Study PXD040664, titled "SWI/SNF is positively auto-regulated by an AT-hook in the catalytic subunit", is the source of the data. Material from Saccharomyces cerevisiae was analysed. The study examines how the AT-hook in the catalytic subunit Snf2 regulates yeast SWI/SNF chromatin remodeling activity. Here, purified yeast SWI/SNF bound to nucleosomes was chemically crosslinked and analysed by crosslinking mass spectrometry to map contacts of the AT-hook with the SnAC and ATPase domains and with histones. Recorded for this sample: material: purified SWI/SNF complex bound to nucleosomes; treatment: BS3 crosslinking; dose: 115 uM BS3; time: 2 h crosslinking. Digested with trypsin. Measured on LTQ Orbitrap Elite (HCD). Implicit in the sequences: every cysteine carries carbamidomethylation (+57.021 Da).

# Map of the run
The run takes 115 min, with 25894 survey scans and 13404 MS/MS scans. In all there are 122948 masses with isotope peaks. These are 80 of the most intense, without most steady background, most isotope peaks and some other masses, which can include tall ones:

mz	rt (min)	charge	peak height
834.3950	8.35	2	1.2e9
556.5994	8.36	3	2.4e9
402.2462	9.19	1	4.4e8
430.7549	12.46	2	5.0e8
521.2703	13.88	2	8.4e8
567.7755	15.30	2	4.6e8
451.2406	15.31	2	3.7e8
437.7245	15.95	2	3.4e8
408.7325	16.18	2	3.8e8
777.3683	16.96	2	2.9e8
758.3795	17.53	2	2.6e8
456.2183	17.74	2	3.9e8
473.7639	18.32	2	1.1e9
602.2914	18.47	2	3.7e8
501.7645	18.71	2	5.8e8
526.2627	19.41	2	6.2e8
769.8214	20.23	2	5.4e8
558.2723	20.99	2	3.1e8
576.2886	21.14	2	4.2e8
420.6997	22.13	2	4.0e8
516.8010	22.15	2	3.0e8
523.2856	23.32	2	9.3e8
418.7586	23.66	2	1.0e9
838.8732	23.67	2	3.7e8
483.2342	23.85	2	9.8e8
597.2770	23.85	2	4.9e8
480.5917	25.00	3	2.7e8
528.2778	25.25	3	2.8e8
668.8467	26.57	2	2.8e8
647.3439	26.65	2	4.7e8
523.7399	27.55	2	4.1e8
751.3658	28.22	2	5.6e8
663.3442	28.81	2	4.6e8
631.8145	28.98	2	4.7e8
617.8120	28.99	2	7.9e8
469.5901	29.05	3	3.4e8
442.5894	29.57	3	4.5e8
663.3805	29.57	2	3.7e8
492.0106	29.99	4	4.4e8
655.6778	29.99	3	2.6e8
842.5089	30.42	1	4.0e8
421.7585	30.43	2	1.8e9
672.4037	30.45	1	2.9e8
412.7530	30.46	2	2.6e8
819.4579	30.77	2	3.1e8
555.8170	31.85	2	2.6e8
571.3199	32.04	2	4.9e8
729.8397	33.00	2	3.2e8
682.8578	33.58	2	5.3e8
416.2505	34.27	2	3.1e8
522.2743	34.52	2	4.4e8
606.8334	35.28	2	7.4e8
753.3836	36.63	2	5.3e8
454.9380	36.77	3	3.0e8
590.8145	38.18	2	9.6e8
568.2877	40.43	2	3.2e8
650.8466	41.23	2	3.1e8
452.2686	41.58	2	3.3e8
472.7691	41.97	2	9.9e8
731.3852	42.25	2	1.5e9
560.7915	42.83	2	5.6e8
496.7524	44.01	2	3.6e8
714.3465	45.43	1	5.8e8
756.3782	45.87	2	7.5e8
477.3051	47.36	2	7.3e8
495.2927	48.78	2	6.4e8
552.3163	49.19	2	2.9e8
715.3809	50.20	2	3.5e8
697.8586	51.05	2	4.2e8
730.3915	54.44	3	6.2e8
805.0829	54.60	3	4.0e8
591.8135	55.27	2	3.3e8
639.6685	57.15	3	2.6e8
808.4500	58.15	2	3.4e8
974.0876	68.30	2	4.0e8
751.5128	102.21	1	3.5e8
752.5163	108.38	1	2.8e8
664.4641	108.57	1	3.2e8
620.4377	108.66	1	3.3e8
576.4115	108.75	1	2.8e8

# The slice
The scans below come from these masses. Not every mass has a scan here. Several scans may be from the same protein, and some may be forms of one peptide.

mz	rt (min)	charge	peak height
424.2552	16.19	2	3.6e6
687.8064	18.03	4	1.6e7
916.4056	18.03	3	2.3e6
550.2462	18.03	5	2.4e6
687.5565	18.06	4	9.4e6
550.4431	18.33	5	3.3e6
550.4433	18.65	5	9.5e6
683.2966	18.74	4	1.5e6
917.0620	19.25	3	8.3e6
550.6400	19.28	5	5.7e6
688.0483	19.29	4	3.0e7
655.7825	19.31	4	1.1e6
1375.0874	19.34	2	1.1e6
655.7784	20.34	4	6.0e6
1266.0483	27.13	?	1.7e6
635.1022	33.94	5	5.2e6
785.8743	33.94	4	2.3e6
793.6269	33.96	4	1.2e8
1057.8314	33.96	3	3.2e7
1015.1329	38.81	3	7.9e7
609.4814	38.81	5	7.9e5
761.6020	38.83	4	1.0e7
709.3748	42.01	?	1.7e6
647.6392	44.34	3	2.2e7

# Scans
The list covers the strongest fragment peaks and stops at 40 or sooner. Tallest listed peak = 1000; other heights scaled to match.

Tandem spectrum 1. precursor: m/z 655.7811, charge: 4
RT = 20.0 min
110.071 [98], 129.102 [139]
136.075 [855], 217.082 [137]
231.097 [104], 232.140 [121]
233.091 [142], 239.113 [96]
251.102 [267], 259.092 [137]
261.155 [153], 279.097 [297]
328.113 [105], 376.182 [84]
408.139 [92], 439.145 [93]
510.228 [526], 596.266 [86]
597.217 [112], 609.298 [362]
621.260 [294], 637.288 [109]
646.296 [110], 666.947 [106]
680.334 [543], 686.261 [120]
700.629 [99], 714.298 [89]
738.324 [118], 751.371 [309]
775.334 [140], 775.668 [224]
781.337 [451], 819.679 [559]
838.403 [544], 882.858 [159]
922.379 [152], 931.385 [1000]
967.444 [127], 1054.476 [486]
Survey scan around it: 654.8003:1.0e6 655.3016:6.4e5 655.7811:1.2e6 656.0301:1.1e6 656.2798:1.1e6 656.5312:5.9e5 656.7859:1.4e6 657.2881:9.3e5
What each peak is:
* 110.071 = H immonium
* 129.102 = y(1)-18
* 136.075 = Y immonium
* 217.082 = internal-TD
* 239.113 = internal-TH
* 251.102 = a(2)
* 261.155 = y(3)
* 279.097 = b(2)
* 376.182 = y(4)
* 408.139 = b(3)
* 621.260 = y(18)^3
* 666.947 = y(19)^3
* 700.629 = y(20)^3
* 738.324 = y(21)^3
* 781.337 = y(22)^3
* 819.679 = y(23)^3
* 882.858 = y(17)^2
* 922.379 = y(18)-18^2
* 931.385 = y(18)^2
Best candidate: YDEITHPPSTTDDENGDKNDN(deam)GGK, medium
Source protein: SWI/SNF complex subunit SWI3 (SWI3, P32591), if the peptide is right

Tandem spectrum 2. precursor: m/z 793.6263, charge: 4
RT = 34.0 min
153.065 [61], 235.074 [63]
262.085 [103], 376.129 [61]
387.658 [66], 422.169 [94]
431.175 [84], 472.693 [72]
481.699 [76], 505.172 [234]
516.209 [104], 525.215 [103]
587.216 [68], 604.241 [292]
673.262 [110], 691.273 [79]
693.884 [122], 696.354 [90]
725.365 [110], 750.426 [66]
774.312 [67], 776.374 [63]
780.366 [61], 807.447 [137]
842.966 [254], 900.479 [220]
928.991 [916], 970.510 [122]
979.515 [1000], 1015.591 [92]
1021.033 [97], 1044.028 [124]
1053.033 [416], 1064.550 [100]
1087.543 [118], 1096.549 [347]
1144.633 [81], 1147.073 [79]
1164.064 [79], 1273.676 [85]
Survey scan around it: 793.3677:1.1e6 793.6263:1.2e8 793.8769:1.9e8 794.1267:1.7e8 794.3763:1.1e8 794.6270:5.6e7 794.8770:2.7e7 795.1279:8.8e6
What each peak is:
* 235.074 = internal-SM(ox)
* 262.085 = b(2)
* 376.129 = b(3)
* 505.172 = b(4)
* 587.216 = b(5)-17
* 604.241 = b(5)
* 673.262 = b(6)-18
* 691.273 = b(6)
* 693.884 = y(12)^2
* 750.426 = y(13)^2
* 774.312 = b(7)-18
* 807.447 = y(14)^2
* 842.966 = y(15)^2
* 900.479 = y(16)^2
* 928.991 = y(17)^2
* 970.510 = y(18)-18^2
* 979.515 = y(18)^2
* 1015.591 = y(9)
* 1021.033 = y(19)-64^2
* 1044.028 = y(19)-18^2
* 1053.033 = y(19)^2
* 1064.550 = y(20)-64^2
* 1087.543 = y(20)-18^2
* 1096.549 = y(20)^2
* 1144.633 = y(10)
* 1147.073 = y(21)^2
* 1273.676 = y(11)
Best candidate: M(ox)NNEVSTSTSM(ox)TGDANLLEEGETSRPLKK, high
Source protein: SWI/SNF complex subunit SWI3 (SWI3, P32591)

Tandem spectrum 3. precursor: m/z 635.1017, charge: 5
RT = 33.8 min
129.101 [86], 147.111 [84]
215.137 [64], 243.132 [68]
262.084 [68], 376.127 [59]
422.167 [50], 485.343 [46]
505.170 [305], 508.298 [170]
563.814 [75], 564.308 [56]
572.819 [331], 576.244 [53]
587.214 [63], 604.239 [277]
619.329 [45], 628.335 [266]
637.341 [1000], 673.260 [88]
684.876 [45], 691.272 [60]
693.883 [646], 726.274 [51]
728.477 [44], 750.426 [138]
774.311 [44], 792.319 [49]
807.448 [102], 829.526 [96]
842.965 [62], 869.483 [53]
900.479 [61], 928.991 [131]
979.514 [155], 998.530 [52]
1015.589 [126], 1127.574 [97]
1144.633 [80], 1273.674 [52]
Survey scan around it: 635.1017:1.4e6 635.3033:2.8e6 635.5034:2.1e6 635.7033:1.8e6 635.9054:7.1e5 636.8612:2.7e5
Same neutral mass as scan 2, at another charge and at about the same time. Shared peaks include scan 2's y(11), y(12)^2, y(13)^2, y(14)^2, y(15)^2, y(16)^2, y(17)^2 and y(18)^2.
What each peak is:
* 129.101 = y(1)-18
* 147.111 = y(1)
* 215.137 = internal-LE-28
* 243.132 = internal-LE
* 262.084 = b(2)
* 376.127 = b(3)
* 485.343 = y(4)
* 505.170 = b(4)
* 508.298 = y(9)^2
* 563.814 = y(10)-18^2
* 564.308 = y(10)-17^2
* 572.819 = y(10)^2
* 576.244 = a(5)
* 587.214 = b(5)-17
* 604.239 = b(5)
* 628.335 = y(11)-18^2
* 637.341 = y(11)^2
* 673.260 = b(6)-18
* 684.876 = y(12)-18^2
* 691.272 = b(6)
* 693.883 = y(12)^2
* 728.477 = y(6)
* 750.426 = y(13)^2
* 774.311 = b(7)-18
* 792.319 = b(7)
* 807.448 = y(14)^2
* 829.526 = y(7)
* 842.965 = y(15)^2
* 900.479 = y(16)^2
* 928.991 = y(17)^2
* 979.514 = y(18)^2
* 1015.589 = y(9)
* 1144.633 = y(10)
* 1273.674 = y(11)
Best candidate: M(ox)NNEVSTSTSM(ox)TGDANLLEEGETSRPLKK, high
Source protein: SWI/SNF complex subunit SWI3 (SWI3, P32591)

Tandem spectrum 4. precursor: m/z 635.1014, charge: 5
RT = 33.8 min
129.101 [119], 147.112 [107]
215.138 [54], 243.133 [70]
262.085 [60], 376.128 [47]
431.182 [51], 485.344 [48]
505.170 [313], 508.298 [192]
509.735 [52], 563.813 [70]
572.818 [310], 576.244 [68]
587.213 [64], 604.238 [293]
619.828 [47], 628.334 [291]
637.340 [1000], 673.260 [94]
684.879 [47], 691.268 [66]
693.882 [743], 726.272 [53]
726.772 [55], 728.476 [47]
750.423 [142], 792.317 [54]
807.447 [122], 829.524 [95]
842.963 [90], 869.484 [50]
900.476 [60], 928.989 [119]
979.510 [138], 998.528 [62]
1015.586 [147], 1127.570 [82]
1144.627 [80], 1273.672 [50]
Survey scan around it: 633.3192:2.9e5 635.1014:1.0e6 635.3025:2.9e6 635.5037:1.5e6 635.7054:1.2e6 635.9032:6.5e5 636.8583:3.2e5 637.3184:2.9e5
Same precursor as scan 3 and at about the same time. The peaks in common include scan 3's y(11)^2, y(12)^2, y(13)^2, y(14)^2, y(15)^2, y(16)^2, y(17)^2 and y(18)^2.
What each peak is:
* 129.101 = y(1)-18
* 147.112 = y(1)
* 215.138 = internal-LE-28
* 243.133 = internal-LE
* 262.085 = b(2)
* 376.128 = b(3)
* 485.344 = y(4)
* 505.170 = b(4)
* 508.298 = y(9)^2
* 563.813 = y(10)-18^2
* 572.818 = y(10)^2
* 576.244 = a(5)
* 587.213 = b(5)-17
* 604.238 = b(5)
* 628.334 = y(11)-18^2
* 637.340 = y(11)^2
* 673.260 = b(6)-18
* 684.879 = y(12)-18^2
* 691.268 = b(6)
* 693.882 = y(12)^2
* 728.476 = y(6)
* 750.423 = y(13)^2
* 792.317 = b(7)
* 807.447 = y(14)^2
* 829.524 = y(7)
* 842.963 = y(15)^2
* 900.476 = y(16)^2
* 928.989 = y(17)^2
* 979.510 = y(18)^2
* 1015.586 = y(9)
* 1144.627 = y(10)
* 1273.672 = y(11)
Best candidate: M(ox)NNEVSTSTSM(ox)TGDANLLEEGETSRPLKK, high
Source protein: SWI/SNF complex subunit SWI3 (SWI3, P32591)

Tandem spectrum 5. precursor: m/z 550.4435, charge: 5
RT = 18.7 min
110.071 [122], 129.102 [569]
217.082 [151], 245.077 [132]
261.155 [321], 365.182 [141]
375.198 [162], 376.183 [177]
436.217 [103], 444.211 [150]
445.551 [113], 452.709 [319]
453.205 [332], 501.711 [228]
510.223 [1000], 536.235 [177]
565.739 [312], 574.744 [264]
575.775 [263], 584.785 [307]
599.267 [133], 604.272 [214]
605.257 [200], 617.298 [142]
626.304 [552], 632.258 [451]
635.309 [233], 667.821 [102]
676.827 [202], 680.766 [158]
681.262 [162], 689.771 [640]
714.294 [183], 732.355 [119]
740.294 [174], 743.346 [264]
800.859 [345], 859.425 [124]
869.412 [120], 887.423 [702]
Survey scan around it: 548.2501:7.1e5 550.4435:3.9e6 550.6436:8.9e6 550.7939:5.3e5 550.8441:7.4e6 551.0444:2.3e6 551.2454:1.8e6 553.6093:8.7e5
What each peak is:
* 110.071 = H immonium
* 129.102 = y(1)-18
* 217.082 = internal-TD
* 245.077 = internal-DE
* 261.155 = y(3)
* 376.183 = y(4)
* 453.205 = y(9)^2
* 501.711 = y(10)-17^2
* 510.223 = y(10)^2
* 536.235 = b(4)
* 565.739 = y(11)-18^2
* 574.744 = y(11)^2
* 575.775 = b(10)-18^2
* 584.785 = b(10)^2
* 599.267 = internal-PPSTTD
* 605.257 = y(6)
* 626.304 = b(11)-18^2
* 632.258 = y(12)^2
* 635.309 = b(11)^2
* 676.827 = b(12)-18^2
* 680.766 = y(13)-18^2
* 681.262 = y(13)-17^2
* 689.771 = y(13)^2
* 732.355 = b(6)-18
* 740.294 = y(14)^2
* 743.346 = b(13)^2
* 800.859 = b(14)^2
* 859.425 = a(7)
* 869.412 = b(7)-18
* 887.423 = b(7)
Best candidate: KYDEITHPPSTTDDENGDKNDN(deam)GGK, low or KYDEITHPPSTTDDEN(deam)GDKNDNGGK, low or KYDEITHPPSTTDDENGDKN(deam)DNGGK, very low
The peaks do not settle the modification site.
Source protein: SWI/SNF complex subunit SWI3 (SWI3, P32591)

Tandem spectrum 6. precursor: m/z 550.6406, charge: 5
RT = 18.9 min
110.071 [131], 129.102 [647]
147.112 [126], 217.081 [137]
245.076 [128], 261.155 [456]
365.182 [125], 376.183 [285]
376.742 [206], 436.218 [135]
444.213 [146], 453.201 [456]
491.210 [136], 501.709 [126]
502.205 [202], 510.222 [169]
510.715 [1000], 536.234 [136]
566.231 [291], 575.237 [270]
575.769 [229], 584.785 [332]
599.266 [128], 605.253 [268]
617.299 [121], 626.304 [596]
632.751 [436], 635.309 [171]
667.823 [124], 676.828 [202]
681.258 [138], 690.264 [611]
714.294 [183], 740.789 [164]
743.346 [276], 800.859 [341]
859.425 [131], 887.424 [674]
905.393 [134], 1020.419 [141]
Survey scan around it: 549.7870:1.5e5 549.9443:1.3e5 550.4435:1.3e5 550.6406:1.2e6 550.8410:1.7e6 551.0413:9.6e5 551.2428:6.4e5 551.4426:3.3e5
What each peak is:
* 110.071 = H immonium
* 129.102 = y(1)-18
* 147.112 = y(1)
* 217.081 = internal-TD
* 245.076 = internal-DE
* 261.155 = y(3)
* 376.183 = y(4)
* 444.213 = b(7)^2
* 453.201 = y(9)^2
* 491.210 = y(5)
* 501.709 = y(10)-18^2
* 502.205 = y(10)-17^2
* 510.715 = y(10)^2
* 536.234 = b(4)
* 566.231 = y(11)-18^2
* 575.237 = y(11)^2
* 584.785 = b(10)^2
* 599.266 = internal-PPSTTD
* 605.253 = y(6)
* 626.304 = b(11)-18^2
* 632.751 = y(12)^2
* 635.309 = b(11)^2
* 676.828 = b(12)-18^2
* 681.258 = y(13)-18^2
* 690.264 = y(13)^2
* 740.789 = y(14)^2
* 743.346 = b(13)^2
* 800.859 = b(14)^2
* 859.425 = a(7)
* 887.424 = b(7)
* 905.393 = y(9)
* 1020.419 = y(10)
Best candidate: KYDEITHPPSTTDDEN(deam)GDKNDN(deam)GGK, high
Source protein: SWI/SNF complex subunit SWI3 (SWI3, P32591)

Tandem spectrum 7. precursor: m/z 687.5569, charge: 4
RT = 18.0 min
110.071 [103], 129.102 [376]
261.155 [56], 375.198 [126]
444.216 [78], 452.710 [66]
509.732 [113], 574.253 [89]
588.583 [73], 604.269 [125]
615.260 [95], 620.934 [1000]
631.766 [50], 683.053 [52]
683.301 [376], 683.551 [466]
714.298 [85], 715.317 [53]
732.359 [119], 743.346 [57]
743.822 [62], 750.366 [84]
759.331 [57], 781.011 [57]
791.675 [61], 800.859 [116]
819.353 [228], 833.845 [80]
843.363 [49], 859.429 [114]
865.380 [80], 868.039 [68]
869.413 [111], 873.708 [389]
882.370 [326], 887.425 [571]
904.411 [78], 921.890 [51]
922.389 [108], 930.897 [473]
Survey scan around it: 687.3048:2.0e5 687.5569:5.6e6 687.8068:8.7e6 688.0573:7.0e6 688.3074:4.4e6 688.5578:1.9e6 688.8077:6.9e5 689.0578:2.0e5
Compared with scan 6, the neutral mass is about 1.97 Da lighter. Recurring here: that scan's b(7), b(7)^2, b(13)^2, b(14)^2 and y(3). Moved by the same mass, divided by the ion's charge: scan 6's y(10)^2 to 509.732, y(11)^2 to 574.253, y(12)^2 to 631.766.
What each peak is:
* 110.071 = H immonium
* 129.102 = y(1)-18
* 261.155 = y(3)
* 375.198 = y(4)
* 444.216 = b(7)^2
* 452.710 = y(9)^2
* 509.732 = y(10)^2
* 574.253 = y(11)^2
* 588.583 = y(17)^3
* 604.269 = y(6)
* 620.934 = y(18)^3
* 631.766 = y(12)^2
* 683.053 = prec-18^4
* 683.301 = prec-17^4
* 683.551 = prec-17^4+i
* 715.317 = b(19)^3
* 732.359 = y(7)
* 743.346 = b(13)^2
* 750.366 = b(6)
* 781.011 = y(22)^3
* 791.675 = b(21)^3
* 800.859 = b(14)^2
* 819.353 = y(23)^3
* 833.845 = y(16)^2
* 859.429 = a(7)
* 865.380 = b(15)^2
* 869.413 = b(7)-18
* 873.708 = y(24)^3
* 882.370 = y(17)^2
* 887.425 = b(7)
* 904.411 = y(9)
* 921.890 = y(18)-18^2
* 922.389 = y(18)-18^2+i
* 930.897 = y(18)^2
Best candidate: KYDEITHPPSTTDDENGDKNDNGGK, high
Source protein: SWI/SNF complex subunit SWI3 (SWI3, P32591)

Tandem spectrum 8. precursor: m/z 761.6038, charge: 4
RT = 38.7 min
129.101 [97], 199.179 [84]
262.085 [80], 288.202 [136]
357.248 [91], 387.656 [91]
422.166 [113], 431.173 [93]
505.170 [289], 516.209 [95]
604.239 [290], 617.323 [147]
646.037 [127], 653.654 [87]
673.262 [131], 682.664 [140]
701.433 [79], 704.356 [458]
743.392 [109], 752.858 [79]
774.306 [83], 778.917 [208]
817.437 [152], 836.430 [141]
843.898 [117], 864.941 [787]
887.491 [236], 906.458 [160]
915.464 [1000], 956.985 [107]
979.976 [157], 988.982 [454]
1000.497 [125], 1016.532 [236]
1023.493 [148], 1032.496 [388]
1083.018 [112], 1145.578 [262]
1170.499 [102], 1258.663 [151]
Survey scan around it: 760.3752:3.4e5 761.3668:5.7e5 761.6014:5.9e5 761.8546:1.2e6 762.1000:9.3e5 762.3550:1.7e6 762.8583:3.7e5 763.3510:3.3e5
Against scan 4, this peptide measures about 128.08 Da lighter. Recurring here: scan 4's b(2), b(4) and b(5). Shifted by that mass, divided by the ion's charge: that scan's y(7) to 701.433 (y(6) here), y(9) to 887.491 (y(8) here), y(10) to 1016.532 (y(9) here), y(11) to 1145.578 (y(10) here), y(14)^2 to 743.392 (y(13)^2 here).
What each peak is:
* 129.101 = y(1)-18
* 262.085 = b(2)
* 357.248 = y(3)
* 505.170 = b(4)
* 604.239 = b(5)
* 673.262 = b(6)-18
* 701.433 = y(6)
* 743.392 = y(13)^2
* 774.306 = b(7)-18
* 778.917 = y(14)^2
* 836.430 = y(15)^2
* 864.941 = y(16)^2
* 887.491 = y(8)
* 906.458 = y(17)-18^2
* 915.464 = y(17)^2
* 956.985 = y(18)-64^2
* 979.976 = y(18)-18^2
* 988.982 = y(18)^2
* 1000.497 = y(19)-64^2
* 1016.532 = y(9)
* 1023.493 = y(19)-18^2
* 1032.496 = y(19)^2
* 1083.018 = y(20)^2
* 1145.578 = y(10)
* 1258.663 = y(11)
Best candidate: M(ox)NNEVSTSTSM(ox)TGDANLLEEGETSRPLK, high
Source protein: SWI/SNF complex subunit SWI3 (SWI3, P32591)

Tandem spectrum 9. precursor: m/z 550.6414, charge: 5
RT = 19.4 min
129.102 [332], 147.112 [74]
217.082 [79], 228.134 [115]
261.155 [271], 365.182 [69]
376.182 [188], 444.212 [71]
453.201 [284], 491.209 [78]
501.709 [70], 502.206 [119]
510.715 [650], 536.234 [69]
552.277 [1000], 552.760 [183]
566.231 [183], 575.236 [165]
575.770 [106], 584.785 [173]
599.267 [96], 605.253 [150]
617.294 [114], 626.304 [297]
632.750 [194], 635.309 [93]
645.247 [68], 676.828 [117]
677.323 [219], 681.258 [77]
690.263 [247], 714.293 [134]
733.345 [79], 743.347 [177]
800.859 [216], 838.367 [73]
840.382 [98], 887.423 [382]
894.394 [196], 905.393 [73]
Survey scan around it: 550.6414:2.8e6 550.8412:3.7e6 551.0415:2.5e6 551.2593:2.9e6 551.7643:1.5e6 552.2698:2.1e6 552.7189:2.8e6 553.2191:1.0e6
The same precursor as scan 6. Recurring here: that scan's y(5), y(6), y(9), y(9)^2, y(10)^2, y(11)^2, y(12)^2 and y(13)^2.
What each peak is:
* 129.102 = y(1)-18
* 147.112 = y(1)
* 217.082 = internal-TD
* 261.155 = y(3)
* 376.182 = y(4)
* 444.212 = b(7)^2
* 453.201 = y(9)^2
* 491.209 = y(5)
* 501.709 = y(10)-18^2
* 502.206 = y(10)-17^2
* 510.715 = y(10)^2
* 536.234 = b(4)
* 566.231 = y(11)-18^2
* 575.236 = y(11)^2
* 584.785 = b(10)^2
* 599.267 = internal-PPSTTD
* 605.253 = y(6)
* 626.304 = b(11)-18^2
* 632.750 = y(12)^2
* 635.309 = b(11)^2
* 676.828 = b(12)-18^2
* 677.323 = b(12)-17^2
* 681.258 = y(13)-18^2
* 690.263 = y(13)^2
* 733.345 = y(7)
* 743.347 = b(13)^2
* 800.859 = b(14)^2
* 887.423 = b(7)
* 905.393 = y(9)
Best candidate: KYDEITHPPSTTDDEN(deam)GDKNDN(deam)GGK, high
Source protein: SWI/SNF complex subunit SWI3 (SWI3, P32591)

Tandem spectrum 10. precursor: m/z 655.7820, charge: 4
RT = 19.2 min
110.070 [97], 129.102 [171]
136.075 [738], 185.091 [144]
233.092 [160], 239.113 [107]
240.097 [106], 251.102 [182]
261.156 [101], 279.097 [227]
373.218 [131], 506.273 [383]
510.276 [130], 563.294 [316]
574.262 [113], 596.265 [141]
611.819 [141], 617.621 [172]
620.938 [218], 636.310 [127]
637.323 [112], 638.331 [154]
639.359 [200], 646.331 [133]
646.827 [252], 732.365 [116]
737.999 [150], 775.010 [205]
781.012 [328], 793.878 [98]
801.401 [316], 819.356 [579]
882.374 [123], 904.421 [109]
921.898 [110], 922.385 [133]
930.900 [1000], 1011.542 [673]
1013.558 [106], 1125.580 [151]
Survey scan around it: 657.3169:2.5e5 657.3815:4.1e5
What each peak is:
* 110.070 = H immonium
* 129.102 = y(1)-18
* 136.075 = Y immonium
* 185.091 = internal-PS
* 239.113 = internal-TH
* 251.102 = a(2)
* 261.156 = y(3)
* 279.097 = b(2)
* 574.262 = y(11)^2
* 620.938 = y(18)^3
* 732.365 = y(7)
* 737.999 = y(21)^3
* 781.012 = y(22)^3
* 819.356 = y(23)^3
* 882.374 = y(17)^2
* 904.421 = y(9)
* 921.898 = y(18)-18^2
* 922.385 = y(18)-17^2
* 930.900 = y(18)^2
Best candidate: YDEITHPPSTTDDENGDKNDNGGK picked at isotope +1, fairly high
Source protein: SWI/SNF complex subunit SWI3 (SWI3, P32591)

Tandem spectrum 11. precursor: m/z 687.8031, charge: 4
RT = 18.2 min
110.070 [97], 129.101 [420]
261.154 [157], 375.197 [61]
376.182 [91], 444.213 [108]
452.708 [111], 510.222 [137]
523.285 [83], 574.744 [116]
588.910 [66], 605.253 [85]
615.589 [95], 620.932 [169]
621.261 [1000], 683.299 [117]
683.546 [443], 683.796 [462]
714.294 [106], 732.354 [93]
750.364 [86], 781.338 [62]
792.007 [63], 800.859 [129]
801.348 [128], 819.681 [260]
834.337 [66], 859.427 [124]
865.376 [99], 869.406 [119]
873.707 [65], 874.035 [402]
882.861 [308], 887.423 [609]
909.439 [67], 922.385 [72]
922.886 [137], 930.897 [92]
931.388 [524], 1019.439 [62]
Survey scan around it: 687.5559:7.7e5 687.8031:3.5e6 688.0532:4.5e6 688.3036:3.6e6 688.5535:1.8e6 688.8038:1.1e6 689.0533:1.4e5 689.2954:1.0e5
Compared with scan 6, the neutral mass is about 0.98 Da lighter. Shared peaks include scan 6's b(7), b(7)^2, b(14)^2, y(3), y(4) and y(6). Shifted by that mass, divided by the ion's charge: scan 6's y(10) to 1019.439, y(10)^2 to 510.222, y(11)^2 to 574.744.
What each peak is:
* 110.070 = H immonium
* 129.101 = y(1)-18
* 261.154 = y(3)
* 376.182 = y(4)
* 444.213 = b(7)^2
* 510.222 = y(10)^2
* 574.744 = y(11)^2
* 588.910 = y(17)^3
* 605.253 = y(6)
* 621.261 = y(18)^3
* 683.299 = prec-18^4
* 683.546 = prec-17^4
* 683.796 = prec-17^4+i
* 732.354 = b(6)-18
* 750.364 = b(6)
* 781.338 = y(22)^3
* 800.859 = b(14)^2
* 819.681 = y(23)^3
* 834.337 = y(16)^2
* 859.427 = a(7)
* 865.376 = b(15)^2
* 869.406 = b(7)-18
* 874.035 = y(24)^3
* 882.861 = y(17)^2
* 887.423 = b(7)
* 931.388 = y(18)^2
* 1019.439 = y(10)
Best candidate: KYDEITHPPSTTDDENGDKNDN(deam)GGK, medium or KYDEITHPPSTTDDEN(deam)GDKNDNGGK, very low or KYDEITHPPSTTDDENGDKN(deam)DNGGK, very low
The peaks do not settle the modification site.
Source protein: SWI/SNF complex subunit SWI3 (SWI3, P32591)

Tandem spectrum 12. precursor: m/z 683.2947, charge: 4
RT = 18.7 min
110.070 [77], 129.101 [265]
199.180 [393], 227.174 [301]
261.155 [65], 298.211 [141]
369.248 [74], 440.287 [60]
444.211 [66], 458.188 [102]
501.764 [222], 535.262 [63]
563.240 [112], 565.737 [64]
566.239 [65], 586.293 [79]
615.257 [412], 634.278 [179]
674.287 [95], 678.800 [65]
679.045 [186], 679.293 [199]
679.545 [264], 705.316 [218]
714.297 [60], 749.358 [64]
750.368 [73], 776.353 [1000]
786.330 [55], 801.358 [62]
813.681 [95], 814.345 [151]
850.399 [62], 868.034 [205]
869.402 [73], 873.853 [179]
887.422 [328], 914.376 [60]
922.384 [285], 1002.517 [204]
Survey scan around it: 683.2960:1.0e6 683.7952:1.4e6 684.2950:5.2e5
What each peak is:
* 110.070 = H immonium
* 129.101 = y(1)-18
* 261.155 = y(3)
* 444.211 = b(7)^2
* 565.737 = y(11)^2
* 566.239 = y(11)^2+i
* 615.257 = y(18)^3
* 678.800 = prec-18^4
* 679.045 = prec-17^4
* 679.293 = prec-17^4+i
* 679.545 = prec-17^4+2i
* 750.368 = b(6)
* 813.681 = y(23)^3
* 868.034 = y(24)^3
* 869.402 = b(7)-18
* 873.853 = y(17)^2
* 887.422 = b(7)
* 922.384 = y(18)^2
Best candidate: KYDEITHPPSTTDDEN(-nh3)GDKNDNGGK, very low or KYDEITHPPSTTDDENGDKN(-nh3)DNGGK, very low or KYDEITHPPSTTDDENGDKNDN(-nh3)GGK, very low
The peaks do not settle the modification site.
Source protein: SWI/SNF complex subunit SWI3 (SWI3, P32591), if the peptide is right

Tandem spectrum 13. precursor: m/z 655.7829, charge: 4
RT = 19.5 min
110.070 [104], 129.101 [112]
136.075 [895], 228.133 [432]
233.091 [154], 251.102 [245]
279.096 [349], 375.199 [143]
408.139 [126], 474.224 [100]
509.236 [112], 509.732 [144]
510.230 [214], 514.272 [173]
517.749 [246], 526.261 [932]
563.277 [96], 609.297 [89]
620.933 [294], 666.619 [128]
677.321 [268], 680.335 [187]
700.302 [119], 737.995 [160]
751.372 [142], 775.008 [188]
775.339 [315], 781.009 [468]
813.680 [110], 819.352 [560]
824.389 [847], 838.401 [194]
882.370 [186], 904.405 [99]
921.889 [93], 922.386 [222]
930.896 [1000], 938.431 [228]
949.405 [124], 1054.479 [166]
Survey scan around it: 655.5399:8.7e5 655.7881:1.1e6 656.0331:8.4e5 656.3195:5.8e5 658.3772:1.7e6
What each peak is:
* 110.070 = H immonium
* 129.101 = y(1)-18
* 136.075 = Y immonium
* 251.102 = a(2)
* 279.096 = b(2)
* 375.199 = y(4)
* 408.139 = b(3)
* 509.732 = y(10)^2
* 510.230 = y(10)^2+i
* 620.933 = y(18)^3
* 666.619 = y(19)^3
* 700.302 = y(20)^3
* 737.995 = y(21)^3
* 781.009 = y(22)^3
* 819.352 = y(23)^3
* 882.370 = y(17)^2
* 904.405 = y(9)
* 921.889 = y(18)-18^2
* 922.386 = y(18)-17^2
* 930.896 = y(18)^2
Best candidate: YDEITHPPSTTDDENGDKNDNGGK picked at isotope +1, fairly high
Source protein: SWI/SNF complex subunit SWI3 (SWI3, P32591)

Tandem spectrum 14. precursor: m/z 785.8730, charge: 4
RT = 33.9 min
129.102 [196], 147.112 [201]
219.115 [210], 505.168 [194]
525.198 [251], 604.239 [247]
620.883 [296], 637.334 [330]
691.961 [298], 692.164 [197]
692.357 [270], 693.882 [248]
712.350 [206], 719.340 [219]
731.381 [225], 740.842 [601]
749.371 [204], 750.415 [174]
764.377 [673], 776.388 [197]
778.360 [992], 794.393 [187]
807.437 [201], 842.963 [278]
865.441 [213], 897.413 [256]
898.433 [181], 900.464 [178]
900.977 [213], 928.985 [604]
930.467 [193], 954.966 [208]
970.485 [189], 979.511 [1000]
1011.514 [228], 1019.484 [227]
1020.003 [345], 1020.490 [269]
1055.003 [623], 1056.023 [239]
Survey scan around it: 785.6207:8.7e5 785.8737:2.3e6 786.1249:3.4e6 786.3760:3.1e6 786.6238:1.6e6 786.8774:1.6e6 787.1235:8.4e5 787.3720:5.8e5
Against scan 4, this peptide measures about 31.01 Da lighter. Recurring here: scan 4's y(11)^2, y(12)^2, y(13)^2, y(14)^2, y(15)^2, y(16)^2, y(17)^2 and y(18)^2.
What each peak is:
* 129.102 = y(1)-18
* 147.112 = y(1)
* 637.334 = y(11)^2
* 693.882 = y(12)^2
* 750.415 = y(13)^2
* 807.437 = y(14)^2
* 842.963 = y(15)^2
* 900.464 = y(16)^2
* 928.985 = y(17)^2
* 970.485 = y(18)-18^2
* 979.511 = y(18)^2
Best candidate: MN(deam)NEVSTSTSMTGDANLLEEGETSRPLKK, low or MNN(deam)EVSTSTSMTGDANLLEEGETSRPLKK, very low or MNNEVSTSTSMTGDANLLEEGETSRPLKK picked at isotope +1, very low
The extra dalton could be deamidation or an isotope peak.
Source protein: SWI/SNF complex subunit SWI3 (SWI3, P32591)

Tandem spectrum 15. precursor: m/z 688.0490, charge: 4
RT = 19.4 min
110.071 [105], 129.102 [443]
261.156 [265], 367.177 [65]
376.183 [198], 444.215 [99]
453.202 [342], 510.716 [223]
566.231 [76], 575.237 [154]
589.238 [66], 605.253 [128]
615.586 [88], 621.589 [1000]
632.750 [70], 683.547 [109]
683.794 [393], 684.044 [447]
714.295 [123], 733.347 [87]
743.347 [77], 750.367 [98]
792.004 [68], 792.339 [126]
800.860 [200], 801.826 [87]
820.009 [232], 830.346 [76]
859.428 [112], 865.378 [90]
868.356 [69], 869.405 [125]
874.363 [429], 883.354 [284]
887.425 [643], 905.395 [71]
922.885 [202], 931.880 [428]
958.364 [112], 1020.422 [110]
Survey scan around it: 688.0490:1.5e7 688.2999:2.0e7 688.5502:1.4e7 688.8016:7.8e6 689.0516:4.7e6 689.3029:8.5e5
Same neutral mass as scan 6, in a different charge state and at about the same time. The peaks in common include that scan's y(4), y(6), y(9), y(9)^2, y(10), y(10)^2, y(11)^2 and y(12)^2.
What each peak is:
* 110.071 = H immonium
* 129.102 = y(1)-18
* 261.156 = y(3)
* 367.177 = y(7)^2
* 376.183 = y(4)
* 444.215 = b(7)^2
* 453.202 = y(9)^2
* 510.716 = y(10)^2
* 566.231 = y(11)-18^2
* 575.237 = y(11)^2
* 589.238 = y(17)^3
* 605.253 = y(6)
* 621.589 = y(18)^3
* 632.750 = y(12)^2
* 683.547 = prec-18^4
* 683.794 = prec-17^4
* 684.044 = prec-17^4+i
* 733.347 = y(7)
* 743.347 = b(13)^2
* 750.367 = b(6)
* 792.004 = b(21)^3
* 792.339 = b(21)^3+i
* 800.860 = b(14)^2
* 820.009 = y(23)^3
* 830.346 = b(22)^3
* 859.428 = a(7)
* 865.378 = b(15)^2
* 868.356 = b(24)^3
* 874.363 = y(24)^3
* 883.354 = y(17)^2
* 887.425 = b(7)
* 905.395 = y(9)
* 931.880 = y(18)^2
* 1020.422 = y(10)
Best candidate: KYDEITHPPSTTDDEN(deam)GDKNDN(deam)GGK, high
Source protein: SWI/SNF complex subunit SWI3 (SWI3, P32591)

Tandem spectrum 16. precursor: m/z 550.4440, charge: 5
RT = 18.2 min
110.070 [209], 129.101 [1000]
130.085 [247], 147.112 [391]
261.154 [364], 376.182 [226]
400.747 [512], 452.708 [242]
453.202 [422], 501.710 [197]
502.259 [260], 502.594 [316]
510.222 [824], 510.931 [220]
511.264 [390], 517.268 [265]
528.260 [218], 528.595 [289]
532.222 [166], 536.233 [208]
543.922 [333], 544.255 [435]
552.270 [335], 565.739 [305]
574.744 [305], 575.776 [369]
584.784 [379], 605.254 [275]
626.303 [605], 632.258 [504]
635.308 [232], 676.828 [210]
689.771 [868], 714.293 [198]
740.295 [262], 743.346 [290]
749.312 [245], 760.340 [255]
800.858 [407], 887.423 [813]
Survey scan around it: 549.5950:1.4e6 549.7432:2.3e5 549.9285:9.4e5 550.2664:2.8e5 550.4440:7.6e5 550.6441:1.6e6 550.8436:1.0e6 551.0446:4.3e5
Compared with scan 6, this peptide measures about 0.98 Da lighter. The peaks in common include scan 6's b(11)^2, b(13)^2, b(14)^2, y(1), y(3), y(4), y(6) and y(9)^2. Moved by the same mass, divided by the ion's charge: scan 6's y(10)^2 to 510.222, y(11)^2 to 574.744, y(12)^2 to 632.258, y(13)^2 to 689.771, y(14)^2 to 740.295.
What each peak is:
* 110.070 = H immonium
* 129.101 = y(1)-18
* 130.085 = y(1)-17
* 147.112 = y(1)
* 261.154 = y(3)
* 376.182 = y(4)
* 453.202 = y(9)^2
* 501.710 = y(10)-17^2
* 510.222 = y(10)^2
* 536.233 = b(4)
* 565.739 = y(11)-18^2
* 574.744 = y(11)^2
* 575.776 = b(10)-18^2
* 584.784 = b(10)^2
* 605.254 = y(6)
* 626.303 = b(11)-18^2
* 632.258 = y(12)^2
* 635.308 = b(11)^2
* 676.828 = b(12)-18^2
* 689.771 = y(13)^2
* 740.295 = y(14)^2
* 743.346 = b(13)^2
* 800.858 = b(14)^2
* 887.423 = b(7)
Best candidate: KYDEITHPPSTTDDENGDKNDN(deam)GGK, high
Source protein: SWI/SNF complex subunit SWI3 (SWI3, P32591)

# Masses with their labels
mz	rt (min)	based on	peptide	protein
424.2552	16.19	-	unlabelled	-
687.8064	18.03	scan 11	KYDEITHPPSTTDDENGDKNDN(deam)GGK (site uncertain)	SWI3
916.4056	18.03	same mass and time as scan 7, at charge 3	KYDEITHPPSTTDDENGDKNDNGGK	SWI3
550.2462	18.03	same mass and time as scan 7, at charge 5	KYDEITHPPSTTDDENGDKNDNGGK	SWI3
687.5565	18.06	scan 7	KYDEITHPPSTTDDENGDKNDNGGK	SWI3
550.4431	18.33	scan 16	KYDEITHPPSTTDDENGDKNDN(deam)GGK	SWI3
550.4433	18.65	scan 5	KYDEITHPPSTTDDENGDKNDN(deam)GGK (site uncertain)	SWI3
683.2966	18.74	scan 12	KYDEITHPPSTTDDEN(-nh3)GDKNDNGGK (only a guess)	SWI3, if the peptide is right
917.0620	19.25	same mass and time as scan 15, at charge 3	KYDEITHPPSTTDDEN(deam)GDKNDN(deam)GGK	SWI3
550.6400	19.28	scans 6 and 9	KYDEITHPPSTTDDEN(deam)GDKNDN(deam)GGK	SWI3
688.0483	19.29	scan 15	KYDEITHPPSTTDDEN(deam)GDKNDN(deam)GGK	SWI3
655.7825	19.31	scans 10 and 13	YDEITHPPSTTDDENGDKNDNGGK picked at isotope +1	SWI3
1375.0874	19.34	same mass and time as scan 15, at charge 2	KYDEITHPPSTTDDEN(deam)GDKNDN(deam)GGK	SWI3
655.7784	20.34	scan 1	YDEITHPPSTTDDENGDKNDN(deam)GGK (uncertain)	SWI3, if the peptide is right
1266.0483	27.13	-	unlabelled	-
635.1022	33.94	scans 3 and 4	M(ox)NNEVSTSTSM(ox)TGDANLLEEGETSRPLKK	SWI3
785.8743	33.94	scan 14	MN(deam)NEVSTSTSMTGDANLLEEGETSRPLKK (uncertain)	SWI3
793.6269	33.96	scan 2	M(ox)NNEVSTSTSM(ox)TGDANLLEEGETSRPLKK	SWI3
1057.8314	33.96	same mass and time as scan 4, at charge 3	M(ox)NNEVSTSTSM(ox)TGDANLLEEGETSRPLKK	SWI3
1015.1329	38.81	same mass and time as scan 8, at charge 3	M(ox)NNEVSTSTSM(ox)TGDANLLEEGETSRPLK	SWI3
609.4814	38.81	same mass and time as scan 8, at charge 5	M(ox)NNEVSTSTSM(ox)TGDANLLEEGETSRPLK	SWI3
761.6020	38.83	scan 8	M(ox)NNEVSTSTSM(ox)TGDANLLEEGETSRPLK	SWI3
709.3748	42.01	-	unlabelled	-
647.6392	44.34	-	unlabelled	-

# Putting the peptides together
- Scans 2, 3, 4, 5, 6, 7, 8, 9, 10, 11, 13, 14, 15 and 16: 4 peptides of SWI/SNF complex subunit SWI3 (SWI3, P32591). These scans cover residues 463-516 of its 825 residues. Scans 1 and 12 may belong here too.